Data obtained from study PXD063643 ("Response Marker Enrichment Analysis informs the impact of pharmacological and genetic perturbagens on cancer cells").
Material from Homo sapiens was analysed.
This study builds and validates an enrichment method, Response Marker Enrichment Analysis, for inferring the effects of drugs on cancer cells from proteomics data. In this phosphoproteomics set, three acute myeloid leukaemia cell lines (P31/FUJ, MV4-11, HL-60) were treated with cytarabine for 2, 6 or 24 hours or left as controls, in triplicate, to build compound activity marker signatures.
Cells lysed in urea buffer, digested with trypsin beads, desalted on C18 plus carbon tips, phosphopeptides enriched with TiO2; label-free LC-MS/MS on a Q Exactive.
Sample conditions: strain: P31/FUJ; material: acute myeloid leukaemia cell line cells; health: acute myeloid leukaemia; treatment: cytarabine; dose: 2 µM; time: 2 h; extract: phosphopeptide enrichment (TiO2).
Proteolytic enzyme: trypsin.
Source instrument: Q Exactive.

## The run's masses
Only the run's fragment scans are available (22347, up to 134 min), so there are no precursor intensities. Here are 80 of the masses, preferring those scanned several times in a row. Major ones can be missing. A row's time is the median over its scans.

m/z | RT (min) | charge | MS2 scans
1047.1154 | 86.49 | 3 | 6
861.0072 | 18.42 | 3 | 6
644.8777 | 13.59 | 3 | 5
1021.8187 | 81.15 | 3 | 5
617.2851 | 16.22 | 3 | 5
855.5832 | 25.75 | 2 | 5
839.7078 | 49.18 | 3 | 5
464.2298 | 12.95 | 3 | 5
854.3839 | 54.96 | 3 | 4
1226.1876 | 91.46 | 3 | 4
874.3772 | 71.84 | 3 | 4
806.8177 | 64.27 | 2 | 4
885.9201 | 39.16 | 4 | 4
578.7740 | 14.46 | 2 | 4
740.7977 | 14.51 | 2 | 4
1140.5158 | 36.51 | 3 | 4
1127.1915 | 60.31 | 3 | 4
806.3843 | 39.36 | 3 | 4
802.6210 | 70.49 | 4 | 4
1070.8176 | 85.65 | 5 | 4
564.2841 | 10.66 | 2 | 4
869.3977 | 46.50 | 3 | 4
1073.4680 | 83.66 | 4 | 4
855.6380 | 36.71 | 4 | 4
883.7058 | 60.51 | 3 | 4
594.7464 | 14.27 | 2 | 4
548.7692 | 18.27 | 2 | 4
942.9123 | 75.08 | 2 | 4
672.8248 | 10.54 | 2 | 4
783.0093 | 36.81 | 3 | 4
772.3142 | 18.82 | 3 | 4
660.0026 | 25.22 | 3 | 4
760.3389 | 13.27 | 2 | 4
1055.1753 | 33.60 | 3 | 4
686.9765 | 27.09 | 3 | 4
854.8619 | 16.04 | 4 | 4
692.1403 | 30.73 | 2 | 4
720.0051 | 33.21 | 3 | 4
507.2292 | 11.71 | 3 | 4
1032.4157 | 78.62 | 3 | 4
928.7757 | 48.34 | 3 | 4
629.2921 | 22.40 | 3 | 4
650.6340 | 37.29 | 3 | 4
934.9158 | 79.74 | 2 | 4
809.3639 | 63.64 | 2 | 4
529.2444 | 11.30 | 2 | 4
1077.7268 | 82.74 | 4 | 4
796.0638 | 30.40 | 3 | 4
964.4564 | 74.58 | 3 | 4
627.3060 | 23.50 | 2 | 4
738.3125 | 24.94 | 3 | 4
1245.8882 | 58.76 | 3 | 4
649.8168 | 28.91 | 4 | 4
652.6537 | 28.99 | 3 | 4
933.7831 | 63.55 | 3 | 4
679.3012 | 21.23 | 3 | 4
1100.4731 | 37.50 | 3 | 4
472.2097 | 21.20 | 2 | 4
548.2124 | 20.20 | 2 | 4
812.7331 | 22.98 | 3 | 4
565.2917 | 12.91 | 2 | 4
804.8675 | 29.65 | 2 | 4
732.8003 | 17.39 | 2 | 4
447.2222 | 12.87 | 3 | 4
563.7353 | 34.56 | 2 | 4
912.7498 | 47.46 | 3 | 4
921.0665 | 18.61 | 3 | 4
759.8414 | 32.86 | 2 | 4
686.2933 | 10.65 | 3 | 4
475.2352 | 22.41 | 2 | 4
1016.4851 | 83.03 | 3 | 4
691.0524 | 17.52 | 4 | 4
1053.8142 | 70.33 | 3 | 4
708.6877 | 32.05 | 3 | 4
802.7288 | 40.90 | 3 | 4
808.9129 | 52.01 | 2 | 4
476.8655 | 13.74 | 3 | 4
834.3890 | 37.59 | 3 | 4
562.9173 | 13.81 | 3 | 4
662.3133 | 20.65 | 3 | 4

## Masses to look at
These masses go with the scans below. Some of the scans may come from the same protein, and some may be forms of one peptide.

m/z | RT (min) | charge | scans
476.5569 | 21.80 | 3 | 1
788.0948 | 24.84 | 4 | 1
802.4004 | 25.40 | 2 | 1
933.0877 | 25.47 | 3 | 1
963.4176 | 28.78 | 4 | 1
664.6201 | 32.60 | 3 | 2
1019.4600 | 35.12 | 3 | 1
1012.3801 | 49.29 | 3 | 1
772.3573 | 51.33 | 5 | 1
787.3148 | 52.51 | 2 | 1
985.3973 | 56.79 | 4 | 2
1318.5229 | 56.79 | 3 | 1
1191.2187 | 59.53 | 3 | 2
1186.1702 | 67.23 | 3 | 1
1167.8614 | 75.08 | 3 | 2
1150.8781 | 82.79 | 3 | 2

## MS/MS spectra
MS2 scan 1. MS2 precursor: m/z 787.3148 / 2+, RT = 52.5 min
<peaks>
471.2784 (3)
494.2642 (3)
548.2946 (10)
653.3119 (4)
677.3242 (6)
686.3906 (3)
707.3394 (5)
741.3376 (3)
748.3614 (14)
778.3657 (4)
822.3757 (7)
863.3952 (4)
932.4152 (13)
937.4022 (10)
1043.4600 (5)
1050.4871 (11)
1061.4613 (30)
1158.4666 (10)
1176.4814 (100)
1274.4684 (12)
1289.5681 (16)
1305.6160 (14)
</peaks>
Sequence: WLDES[+79.9663]DAEMELR, very high
Peak labels:
  1176.4814 y10-H3PO4
  1061.4613 y9-H3PO4
  1289.5681 y11-H3PO4
  748.3614 y6
  932.4152 y8-H3PO4
  1274.4684 y10
  548.2946 y4
  677.3242 y5
  863.3952 y7

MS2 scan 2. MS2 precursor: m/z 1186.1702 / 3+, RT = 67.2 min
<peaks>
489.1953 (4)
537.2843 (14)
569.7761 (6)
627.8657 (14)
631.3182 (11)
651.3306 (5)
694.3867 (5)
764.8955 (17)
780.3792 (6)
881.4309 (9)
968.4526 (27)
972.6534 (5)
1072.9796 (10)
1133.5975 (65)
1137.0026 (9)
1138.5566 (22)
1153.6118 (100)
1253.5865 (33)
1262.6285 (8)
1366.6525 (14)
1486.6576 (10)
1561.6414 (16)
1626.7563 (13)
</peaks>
Sequence: LSEAAC[+57.0215]EDEDSAS[+79.9663]EGLGELFLDGLSTENPHGAR, very low; else LSEAAC[+57.0215]EDEDS[+79.9663]ASEGLGELFLDGLSTENPHGAR, very low; else LS[+79.9663]EAAC[+57.0215]EDEDSASEGLGELFLDGLSTENPHGAR, very low
The site of the modification is ambiguous.
Peak labels (best match):
  1253.5865 y12
  968.4526 y9
  1138.5566 y11
  537.2843 y5
  1366.6525 y13
  881.4309 y8
  569.7761 y11^2
  780.3792 y7
  651.3306 y6

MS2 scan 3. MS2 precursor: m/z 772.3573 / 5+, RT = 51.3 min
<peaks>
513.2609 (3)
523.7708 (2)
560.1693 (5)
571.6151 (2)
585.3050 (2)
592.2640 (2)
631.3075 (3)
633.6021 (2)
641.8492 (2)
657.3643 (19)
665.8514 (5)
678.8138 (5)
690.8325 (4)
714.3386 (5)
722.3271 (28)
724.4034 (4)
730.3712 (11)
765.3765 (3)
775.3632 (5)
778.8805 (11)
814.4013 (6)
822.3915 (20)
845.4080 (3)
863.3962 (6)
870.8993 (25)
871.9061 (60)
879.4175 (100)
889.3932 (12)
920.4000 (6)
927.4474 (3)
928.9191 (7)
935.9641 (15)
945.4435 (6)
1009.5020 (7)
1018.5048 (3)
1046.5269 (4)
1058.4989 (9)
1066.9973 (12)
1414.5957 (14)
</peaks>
Sequence: TVKPVENKDDDDSIADFLNS[+79.9663]DEEEDRVSLQNLK, high
Peak labels:
  879.4175 y15-H3PO4^2
  871.9061 b16^2
  722.3271 b13^2
  822.3915 y14-H3PO4^2
  935.9641 y16-H3PO4^2
  1066.9973 y18-H3PO4^2
  730.3712 y12^2
  778.8805 b14^2
  1058.4989 y17^2
  1009.5020 y17-H3PO4^2
  945.4435 b17^2
  814.4013 b15^2
  863.3962 b16-NH3^2
  665.8514 y11^2
  678.8138 b12^2

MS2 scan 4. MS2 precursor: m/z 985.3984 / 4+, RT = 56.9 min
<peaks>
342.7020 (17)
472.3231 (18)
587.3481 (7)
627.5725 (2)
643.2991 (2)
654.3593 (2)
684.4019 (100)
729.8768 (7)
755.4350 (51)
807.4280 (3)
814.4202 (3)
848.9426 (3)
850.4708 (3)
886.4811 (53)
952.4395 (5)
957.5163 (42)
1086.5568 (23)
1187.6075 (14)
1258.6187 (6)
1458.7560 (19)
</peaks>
Sequence: IDEPSTPYHSM[+15.9949]MGDDEDAC[+57.0215]S[+79.9663]DTEATEAMAPDILAR isolated at M+1, very low; else IDEPSTPYHS[+79.9663]M[+15.9949]MGDDEDAC[+57.0215]SDTEATEAMAPDILAR isolated at M+1, very low; else IDEPSTPYHSM[+15.9949]MGDDEDAC[+57.0215]SDT[+79.9663]EATEAMAPDILAR isolated at M+1, very low; else IDEPST[+79.9663]PYHSM[+15.9949]MGDDEDAC[+57.0215]SDTEATEAMAPDILAR isolated at M+1, very low
The site of the modification is ambiguous.
Peak labels (best match):
  684.4019 y6
  886.4811 y8
  755.4350 y7
  957.5163 y9
  1086.5568 y10
  472.3231 y4
  342.7020 y6^2
  1187.6075 y11
  587.3481 y5
  952.4395 y18-H3PO4^2
  643.2991 b6

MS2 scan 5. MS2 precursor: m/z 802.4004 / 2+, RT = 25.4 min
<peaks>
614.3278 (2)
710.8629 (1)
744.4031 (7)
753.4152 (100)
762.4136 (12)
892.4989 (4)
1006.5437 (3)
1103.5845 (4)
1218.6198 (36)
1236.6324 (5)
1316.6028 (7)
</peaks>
Sequence: LGS[+79.9663]QPIRASNPDLR, moderate; else LGSQPIRAS[+79.9663]NPDLR, very low
The site of the modification is ambiguous.
Peak labels (best match):
  753.4152 prec-H3PO4^2
  1218.6198 b12-H3PO4
  1316.6028 b12
  1103.5845 b11-H3PO4
  892.4989 b9-H3PO4
  1006.5437 b10-H3PO4
  614.3278 y5

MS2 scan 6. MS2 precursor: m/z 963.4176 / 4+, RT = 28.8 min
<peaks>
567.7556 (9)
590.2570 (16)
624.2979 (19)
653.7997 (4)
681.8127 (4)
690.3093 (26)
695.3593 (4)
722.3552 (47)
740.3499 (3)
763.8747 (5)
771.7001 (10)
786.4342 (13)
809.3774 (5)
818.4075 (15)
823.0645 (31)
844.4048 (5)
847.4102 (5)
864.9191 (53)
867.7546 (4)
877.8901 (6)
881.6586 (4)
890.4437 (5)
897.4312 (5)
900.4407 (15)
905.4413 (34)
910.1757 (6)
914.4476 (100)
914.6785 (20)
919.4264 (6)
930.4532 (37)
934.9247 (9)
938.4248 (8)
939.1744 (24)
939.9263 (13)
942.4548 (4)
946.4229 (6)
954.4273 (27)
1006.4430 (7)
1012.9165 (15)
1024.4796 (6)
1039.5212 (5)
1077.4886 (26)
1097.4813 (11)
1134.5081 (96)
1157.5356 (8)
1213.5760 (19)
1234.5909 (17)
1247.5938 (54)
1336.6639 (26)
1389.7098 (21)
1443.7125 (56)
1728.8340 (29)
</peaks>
Sequence: KTS[+79.9663]IKSHMSGS[+79.9663]PGPGGS[+79.9663]NTAPSTPVIGGSDKPGMEEK, very low; else KTSIKS[+79.9663]HMSGS[+79.9663]PGPGGS[+79.9663]NTAPSTPVIGGSDKPGMEEK, very low; else KTS[+79.9663]IKS[+79.9663]HMSGS[+79.9663]PGPGGSNTAPSTPVIGGSDKPGMEEK, very low; else KTS[+79.9663]IKSHMS[+79.9663]GS[+79.9663]PGPGGSNTAPSTPVIGGSDKPGMEEK, very low
The site of the modification is ambiguous.
Peak labels (best match):
  1134.5081 y11
  1443.7125 y14
  1247.5938 y12
  864.9191 y17^2
  722.3552 y14^2
  1728.8340 y17
  690.3093 y6
  1077.4886 y10
  624.2979 y12^2
  900.4407 y18^2
  1012.9165 b20-H3PO4^2
  818.4075 y7
  567.7556 y11^2
  1039.5212 b10-H3PO4
  844.4048 b7-H2O
  763.8747 y15-H2O^2
  942.4548 y19-NH3^2

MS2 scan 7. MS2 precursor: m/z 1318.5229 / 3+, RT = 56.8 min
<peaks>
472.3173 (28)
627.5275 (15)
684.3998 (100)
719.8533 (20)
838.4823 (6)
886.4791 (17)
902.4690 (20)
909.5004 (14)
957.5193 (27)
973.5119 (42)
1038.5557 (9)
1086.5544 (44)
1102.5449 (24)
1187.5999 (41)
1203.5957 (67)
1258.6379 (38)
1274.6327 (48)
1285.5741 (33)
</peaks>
Sequence: IDEPST[+79.9663]PYHSM[+15.9949]MGDDEDAC[+57.0215]SDTEATEAM[+15.9949]APDILAR, very low; else IDEPSTPYHSM[+15.9949]MGDDEDAC[+57.0215]S[+79.9663]DTEATEAM[+15.9949]APDILAR, very low; else IDEPS[+79.9663]TPYHSM[+15.9949]MGDDEDAC[+57.0215]SDTEATEAM[+15.9949]APDILAR, very low; else IDEPS[+79.9663]TPYHSMM[+15.9949]GDDEDAC[+57.0215]SDTEATEAM[+15.9949]APDILAR, very low
The site of the modification is ambiguous.
Peak labels (best match):
  684.3998 y6
  1203.5957 y11
  1274.6327 y12
  973.5119 y9
  472.3173 y4
  1102.5449 y10
  902.4690 y8
  1038.5557 y10-CH4SO

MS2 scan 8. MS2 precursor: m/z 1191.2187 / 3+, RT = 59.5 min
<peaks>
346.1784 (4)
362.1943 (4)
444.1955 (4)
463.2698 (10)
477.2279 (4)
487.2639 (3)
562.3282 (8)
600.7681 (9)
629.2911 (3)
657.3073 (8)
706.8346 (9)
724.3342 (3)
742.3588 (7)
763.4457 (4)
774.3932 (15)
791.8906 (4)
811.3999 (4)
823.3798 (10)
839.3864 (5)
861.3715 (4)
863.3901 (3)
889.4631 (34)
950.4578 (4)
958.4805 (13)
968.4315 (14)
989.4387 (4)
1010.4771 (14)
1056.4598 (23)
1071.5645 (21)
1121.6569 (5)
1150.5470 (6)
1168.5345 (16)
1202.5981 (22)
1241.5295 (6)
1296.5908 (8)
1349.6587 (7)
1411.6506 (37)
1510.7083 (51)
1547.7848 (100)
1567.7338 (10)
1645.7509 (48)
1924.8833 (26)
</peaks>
Sequence: GISEDSHLESLQDVGQSAAPTFMIS[+79.9663]PETVTGTGK isolated at M+2, high
Peak labels:
  1547.7848 y15-H3PO4
  1510.7083 b14
  1645.7509 y15
  1411.6506 b13
  889.4631 y9
  1924.8833 b19
  1056.4598 y10
  1202.5981 y12-H3PO4
  1071.5645 y11-H3PO4
  1168.5345 b11
  774.3932 y8-H2O
  968.4315 b9
  958.4805 y10-H3PO4
  1567.7338 b15
  823.3798 y15^2
  1296.5908 b12
  562.3282 y6
  1349.6587 y13-H3PO4
  1150.5470 b11-H2O
  839.3864 b8
  346.1784 PTF internal
  724.3342 y13^2

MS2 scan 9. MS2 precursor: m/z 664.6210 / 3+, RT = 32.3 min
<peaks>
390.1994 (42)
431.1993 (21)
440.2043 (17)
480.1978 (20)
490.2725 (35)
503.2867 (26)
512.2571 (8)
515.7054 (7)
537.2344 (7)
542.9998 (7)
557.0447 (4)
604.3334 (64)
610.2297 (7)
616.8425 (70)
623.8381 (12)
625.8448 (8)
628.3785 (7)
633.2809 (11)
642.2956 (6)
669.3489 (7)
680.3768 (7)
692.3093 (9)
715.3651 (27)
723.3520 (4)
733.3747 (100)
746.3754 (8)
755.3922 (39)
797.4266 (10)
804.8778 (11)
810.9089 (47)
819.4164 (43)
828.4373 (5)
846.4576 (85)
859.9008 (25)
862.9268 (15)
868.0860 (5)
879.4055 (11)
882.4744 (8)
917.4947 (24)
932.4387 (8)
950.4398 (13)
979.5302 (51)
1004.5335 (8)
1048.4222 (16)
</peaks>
Sequence: AS[+79.9663]QSRPNS[+79.9663]SALETLGGEK, low; else ASQS[+79.9663]RPNS[+79.9663]SALETLGGEK, very low; else AS[+79.9663]QSRPNSS[+79.9663]ALETLGGEK, very low; else ASQS[+79.9663]RPNSS[+79.9663]ALETLGGEK, very low
The site of the modification is ambiguous.
Peak labels (best match):
  733.3747 y7
  846.4576 y8
  604.3334 y6
  390.1994 y4
  715.3651 y7-H2O
  503.2867 y5
  917.4947 y9
  1048.4222 b10-H3PO4
  804.8778 y15-NH3^2
  1004.5335 y10
  512.2571 b5-H3PO4
  610.2297 b5
  828.4373 y8-H2O
  723.3520 b7-H3PO4

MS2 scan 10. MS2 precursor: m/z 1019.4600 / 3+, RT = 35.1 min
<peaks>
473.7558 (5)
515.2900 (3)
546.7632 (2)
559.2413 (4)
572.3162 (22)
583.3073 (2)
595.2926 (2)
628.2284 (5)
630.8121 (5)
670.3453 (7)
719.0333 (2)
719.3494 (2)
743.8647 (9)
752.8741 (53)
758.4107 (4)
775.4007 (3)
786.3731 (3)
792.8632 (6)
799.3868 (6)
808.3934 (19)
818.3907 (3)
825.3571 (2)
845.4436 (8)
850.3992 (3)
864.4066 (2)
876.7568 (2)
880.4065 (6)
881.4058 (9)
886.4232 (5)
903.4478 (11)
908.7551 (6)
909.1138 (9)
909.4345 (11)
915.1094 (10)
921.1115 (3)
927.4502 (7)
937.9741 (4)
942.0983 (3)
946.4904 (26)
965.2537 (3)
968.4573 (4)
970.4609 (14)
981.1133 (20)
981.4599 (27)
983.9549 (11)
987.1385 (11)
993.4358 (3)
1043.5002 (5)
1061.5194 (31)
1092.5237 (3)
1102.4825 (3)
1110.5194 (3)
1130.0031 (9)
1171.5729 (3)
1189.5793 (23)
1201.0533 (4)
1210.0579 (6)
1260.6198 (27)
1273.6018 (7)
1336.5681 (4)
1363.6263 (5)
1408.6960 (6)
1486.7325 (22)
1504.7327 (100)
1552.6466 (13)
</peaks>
Sequence: SEPVKEESS[+79.9663]ELEQPFAQDTSSVGPDRK, moderate; else SEPVKEES[+79.9663]SELEQPFAQDTSSVGPDRK, very low
The site of the modification is ambiguous.
Peak labels (best match):
  1504.7327 y14
  752.8741 y14^2
  1061.5194 y10
  1260.6198 y12
  946.4904 y9
  1189.5793 y11
  1486.7325 y14-H2O
  572.3162 y5
  808.3934 y15-NH3^2
  1552.6466 b13
  743.8647 y14-H2O^2
  845.4436 y8
  1273.6018 y23-H3PO4^2
  670.3453 b6
  799.3868 b7
  1363.6263 y24-NH3^2
  1043.5002 y10-H2O
  630.8121 y12^2
  473.7558 y9^2
  886.4232 b8
  937.9741 y17^2
  758.4107 y7
  1171.5729 y11-H2O
  515.2900 y4
  583.3073 PVKEE internal
  825.3571 b14^2
  595.2926 y11^2

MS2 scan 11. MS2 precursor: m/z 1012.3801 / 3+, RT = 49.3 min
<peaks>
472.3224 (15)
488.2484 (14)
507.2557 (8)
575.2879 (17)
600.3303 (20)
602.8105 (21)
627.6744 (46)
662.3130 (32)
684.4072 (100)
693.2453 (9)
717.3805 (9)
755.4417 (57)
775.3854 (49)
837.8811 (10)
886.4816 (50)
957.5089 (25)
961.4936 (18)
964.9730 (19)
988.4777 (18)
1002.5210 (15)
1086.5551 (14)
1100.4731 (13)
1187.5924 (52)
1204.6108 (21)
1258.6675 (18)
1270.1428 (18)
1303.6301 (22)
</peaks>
Sequence: HS[+79.9663]MM[+15.9949]GDDEDAC[+57.0215]SDTEATEAMAPDILAR, very low; else HS[+79.9663]M[+15.9949]MGDDEDAC[+57.0215]SDTEATEAMAPDILAR, very low; else HSM[+15.9949]MGDDEDAC[+57.0215]S[+79.9663]DTEATEAMAPDILAR, very low; else HSM[+15.9949]MGDDEDAC[+57.0215]SDT[+79.9663]EATEAMAPDILAR, very low
The site of the modification is ambiguous.
Peak labels (best match):
  684.4072 y6
  755.4417 y7
  1187.5924 y11
  886.4816 y8
  957.5089 y9
  1258.6675 y12
  472.3224 y4
  1086.5551 y10

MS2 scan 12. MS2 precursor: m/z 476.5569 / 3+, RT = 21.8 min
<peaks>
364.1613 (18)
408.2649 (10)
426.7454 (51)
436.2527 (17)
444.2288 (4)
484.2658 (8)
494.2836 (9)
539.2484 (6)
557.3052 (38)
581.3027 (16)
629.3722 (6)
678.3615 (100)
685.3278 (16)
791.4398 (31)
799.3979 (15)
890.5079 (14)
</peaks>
Sequence: SEGS[+79.9663]PVLPHEPAK, very high
Peak labels:
  678.3615 y6
  557.3052 y11-H3PO4^2
  791.4398 y7
  364.1613 PHE internal
  581.3027 y5
  890.5079 y8
  494.2836 y9^2
  539.2484 b6-H3PO4

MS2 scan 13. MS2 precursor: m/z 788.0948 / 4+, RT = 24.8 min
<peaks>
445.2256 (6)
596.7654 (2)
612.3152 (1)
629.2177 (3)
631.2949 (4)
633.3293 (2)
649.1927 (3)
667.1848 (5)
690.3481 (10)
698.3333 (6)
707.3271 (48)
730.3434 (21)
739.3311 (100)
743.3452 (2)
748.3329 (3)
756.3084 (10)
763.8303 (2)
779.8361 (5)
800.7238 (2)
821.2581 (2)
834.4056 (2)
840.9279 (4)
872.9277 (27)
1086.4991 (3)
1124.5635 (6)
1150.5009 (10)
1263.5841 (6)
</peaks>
Sequence: SHMSGS[+79.9663]PGPGGSNTAPSTPVIGGSDKPGM[+15.9949]EEK, very low; else S[+79.9663]HMSGSPGPGGSNTAPSTPVIGGSDKPGM[+15.9949]EEK, very low; else SHMS[+79.9663]GSPGPGGSNTAPSTPVIGGSDKPGM[+15.9949]EEK, very low
The site of the modification is ambiguous.
Peak labels (best match):
  872.9277 y17^2
  1150.5009 y11
  1263.5841 y12
  667.1848 b6
  840.9279 y17-CH4SO^2
  1086.4991 y11-CH4SO
  649.1927 b6-H2O
  821.2581 b8
  834.4056 y7

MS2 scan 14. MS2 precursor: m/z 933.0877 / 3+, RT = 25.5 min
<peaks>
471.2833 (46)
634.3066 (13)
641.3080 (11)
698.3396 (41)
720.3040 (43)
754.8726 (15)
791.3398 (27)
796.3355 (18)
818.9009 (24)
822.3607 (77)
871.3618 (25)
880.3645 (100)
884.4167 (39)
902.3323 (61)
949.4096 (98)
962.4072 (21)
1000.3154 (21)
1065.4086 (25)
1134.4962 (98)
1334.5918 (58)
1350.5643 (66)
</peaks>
Sequence: LTVENS[+79.9663]PKQEAGISEGQGTAGEEEEK, low; else LT[+79.9663]VENSPKQEAGISEGQGTAGEEEEK, very low
The site of the modification is ambiguous.
Peak labels (best match):
  1134.4962 y11
  949.4096 y9
  1350.5643 y13
  1334.5918 b12
  720.3040 y6
  791.3398 y7

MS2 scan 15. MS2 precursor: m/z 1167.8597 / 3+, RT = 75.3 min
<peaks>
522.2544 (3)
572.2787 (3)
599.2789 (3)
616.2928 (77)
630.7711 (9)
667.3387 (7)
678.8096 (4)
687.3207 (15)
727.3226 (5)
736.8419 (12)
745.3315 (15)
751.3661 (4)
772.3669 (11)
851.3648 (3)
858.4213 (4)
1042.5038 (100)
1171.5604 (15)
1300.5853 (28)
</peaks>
Sequence: ETINNLDTS[+79.9663]SSDFTILQEIEEPSLEPENEK, very low; else ETINNLDTSS[+79.9663]SDFTILQEIEEPSLEPENEK, very low; else ETINNLDTSSS[+79.9663]DFTILQEIEEPSLEPENEK, very low; else ET[+79.9663]INNLDTSSSDFTILQEIEEPSLEPENEK, very low
The site of the modification is ambiguous.
Peak labels (best match):
  1042.5038 y9
  616.2928 y5
  1300.5853 y11
  1171.5604 y10
  745.3315 y6
  667.3387 b6-H2O
  727.3226 y6-H2O
  858.4213 y7

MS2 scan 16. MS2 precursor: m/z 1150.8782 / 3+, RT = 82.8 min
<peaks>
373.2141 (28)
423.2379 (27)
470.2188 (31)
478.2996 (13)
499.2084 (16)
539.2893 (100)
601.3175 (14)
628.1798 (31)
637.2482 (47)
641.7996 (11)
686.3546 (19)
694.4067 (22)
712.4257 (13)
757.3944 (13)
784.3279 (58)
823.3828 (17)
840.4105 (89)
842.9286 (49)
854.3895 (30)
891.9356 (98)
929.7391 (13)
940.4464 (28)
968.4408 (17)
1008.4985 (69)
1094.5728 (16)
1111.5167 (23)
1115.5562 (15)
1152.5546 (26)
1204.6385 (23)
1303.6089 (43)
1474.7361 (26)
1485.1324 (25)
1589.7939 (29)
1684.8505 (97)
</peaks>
Sequence: ILDPNTGEPAPVLSS[+79.9663]PPPADVSTFLAFPS[+79.9663]PEK, low; else ILDPNTGEPAPVLS[+79.9663]SPPPADVSTFLAFPS[+79.9663]PEK, very low
The site of the modification is ambiguous.
Peak labels (best match):
  539.2893 y5-H3PO4
  891.9356 y16^2
  1684.8505 y16-H3PO4
  840.4105 b8
  1008.4985 b10
  784.3279 y6
  842.9286 y16-H3PO4^2
  637.2482 y5
  1303.6089 y11
  373.2141 y3
  940.4464 y17^2
  1204.6385 b12
  686.3546 y6-H3PO4
  968.4408 y8
  823.3828 b8-NH3
  478.2996 PAPVL internal
  757.3944 y7-H3PO4

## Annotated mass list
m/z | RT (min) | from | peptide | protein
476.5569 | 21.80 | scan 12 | SEGS[+79.9663]PVLPHEPAK | TNIK
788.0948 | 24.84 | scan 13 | SHMSGS[+79.9663]PGPGGSNTAPSTPVIGGSDKPGM[+15.9949]EEK (only a guess) | ESYT2, if the peptide is right
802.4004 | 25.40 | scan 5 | LGS[+79.9663]QPIRASNPDLR (site uncertain) | TNIK
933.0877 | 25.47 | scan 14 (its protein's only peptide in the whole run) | LTVENS[+79.9663]PKQEAGISEGQGTAGEEEEK (uncertain) | DENR, if the peptide is right (rests on one peptide)
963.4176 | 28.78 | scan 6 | KTS[+79.9663]IKSHMSGS[+79.9663]PGPGGS[+79.9663]NTAPSTPVIGGSDKPGMEEK (only a guess) | ESYT2, if the peptide is right
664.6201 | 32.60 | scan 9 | AS[+79.9663]QSRPNS[+79.9663]SALETLGGEK (site uncertain) | STK10
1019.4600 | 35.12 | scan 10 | SEPVKEESS[+79.9663]ELEQPFAQDTSSVGPDRK (site uncertain) | SAFB (or a close relative)
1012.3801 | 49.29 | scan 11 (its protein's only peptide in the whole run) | HS[+79.9663]MM[+15.9949]GDDEDAC[+57.0215]SDTEATEAMAPDILAR (site uncertain) | PPP1R2 (rests on one peptide)
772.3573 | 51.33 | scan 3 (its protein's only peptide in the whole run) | TVKPVENKDDDDSIADFLNS[+79.9663]DEEEDRVSLQNLK | ZNHIT3 (rests on one peptide)
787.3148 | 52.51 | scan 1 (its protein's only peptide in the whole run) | WLDES[+79.9663]DAEMELR | HACD3 (rests on one peptide)
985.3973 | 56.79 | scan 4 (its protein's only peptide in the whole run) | IDEPSTPYHSM[+15.9949]MGDDEDAC[+57.0215]S[+79.9663]DTEATEAMAPDILAR isolated at M+1 (only a guess) | PPP1R2, if the peptide is right (rests on one peptide)
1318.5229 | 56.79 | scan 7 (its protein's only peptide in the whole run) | IDEPST[+79.9663]PYHSM[+15.9949]MGDDEDAC[+57.0215]SDTEATEAM[+15.9949]APDILAR (only a guess) | PPP1R2, if the peptide is right (rests on one peptide)
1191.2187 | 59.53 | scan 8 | GISEDSHLESLQDVGQSAAPTFMIS[+79.9663]PETVTGTGK isolated at M+2 | MAP4
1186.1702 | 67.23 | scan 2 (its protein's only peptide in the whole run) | LSEAAC[+57.0215]EDEDSAS[+79.9663]EGLGELFLDGLSTENPHGAR (site uncertain) | TTC4 (rests on one peptide)
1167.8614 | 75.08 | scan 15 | ETINNLDTS[+79.9663]SSDFTILQEIEEPSLEPENEK (only a guess) | SAFB, if the peptide is right
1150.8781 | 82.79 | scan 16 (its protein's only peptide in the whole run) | ILDPNTGEPAPVLSS[+79.9663]PPPADVSTFLAFPS[+79.9663]PEK (site uncertain) | RANGAP1 (rests on one peptide)

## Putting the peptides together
- Scans 5 and 12: 2 peptides of TRAF2 and NCK-interacting protein kinase (TNIK, Q9UKE5). These scans cover residues 699-712 and 766-778 of its 1360 residues.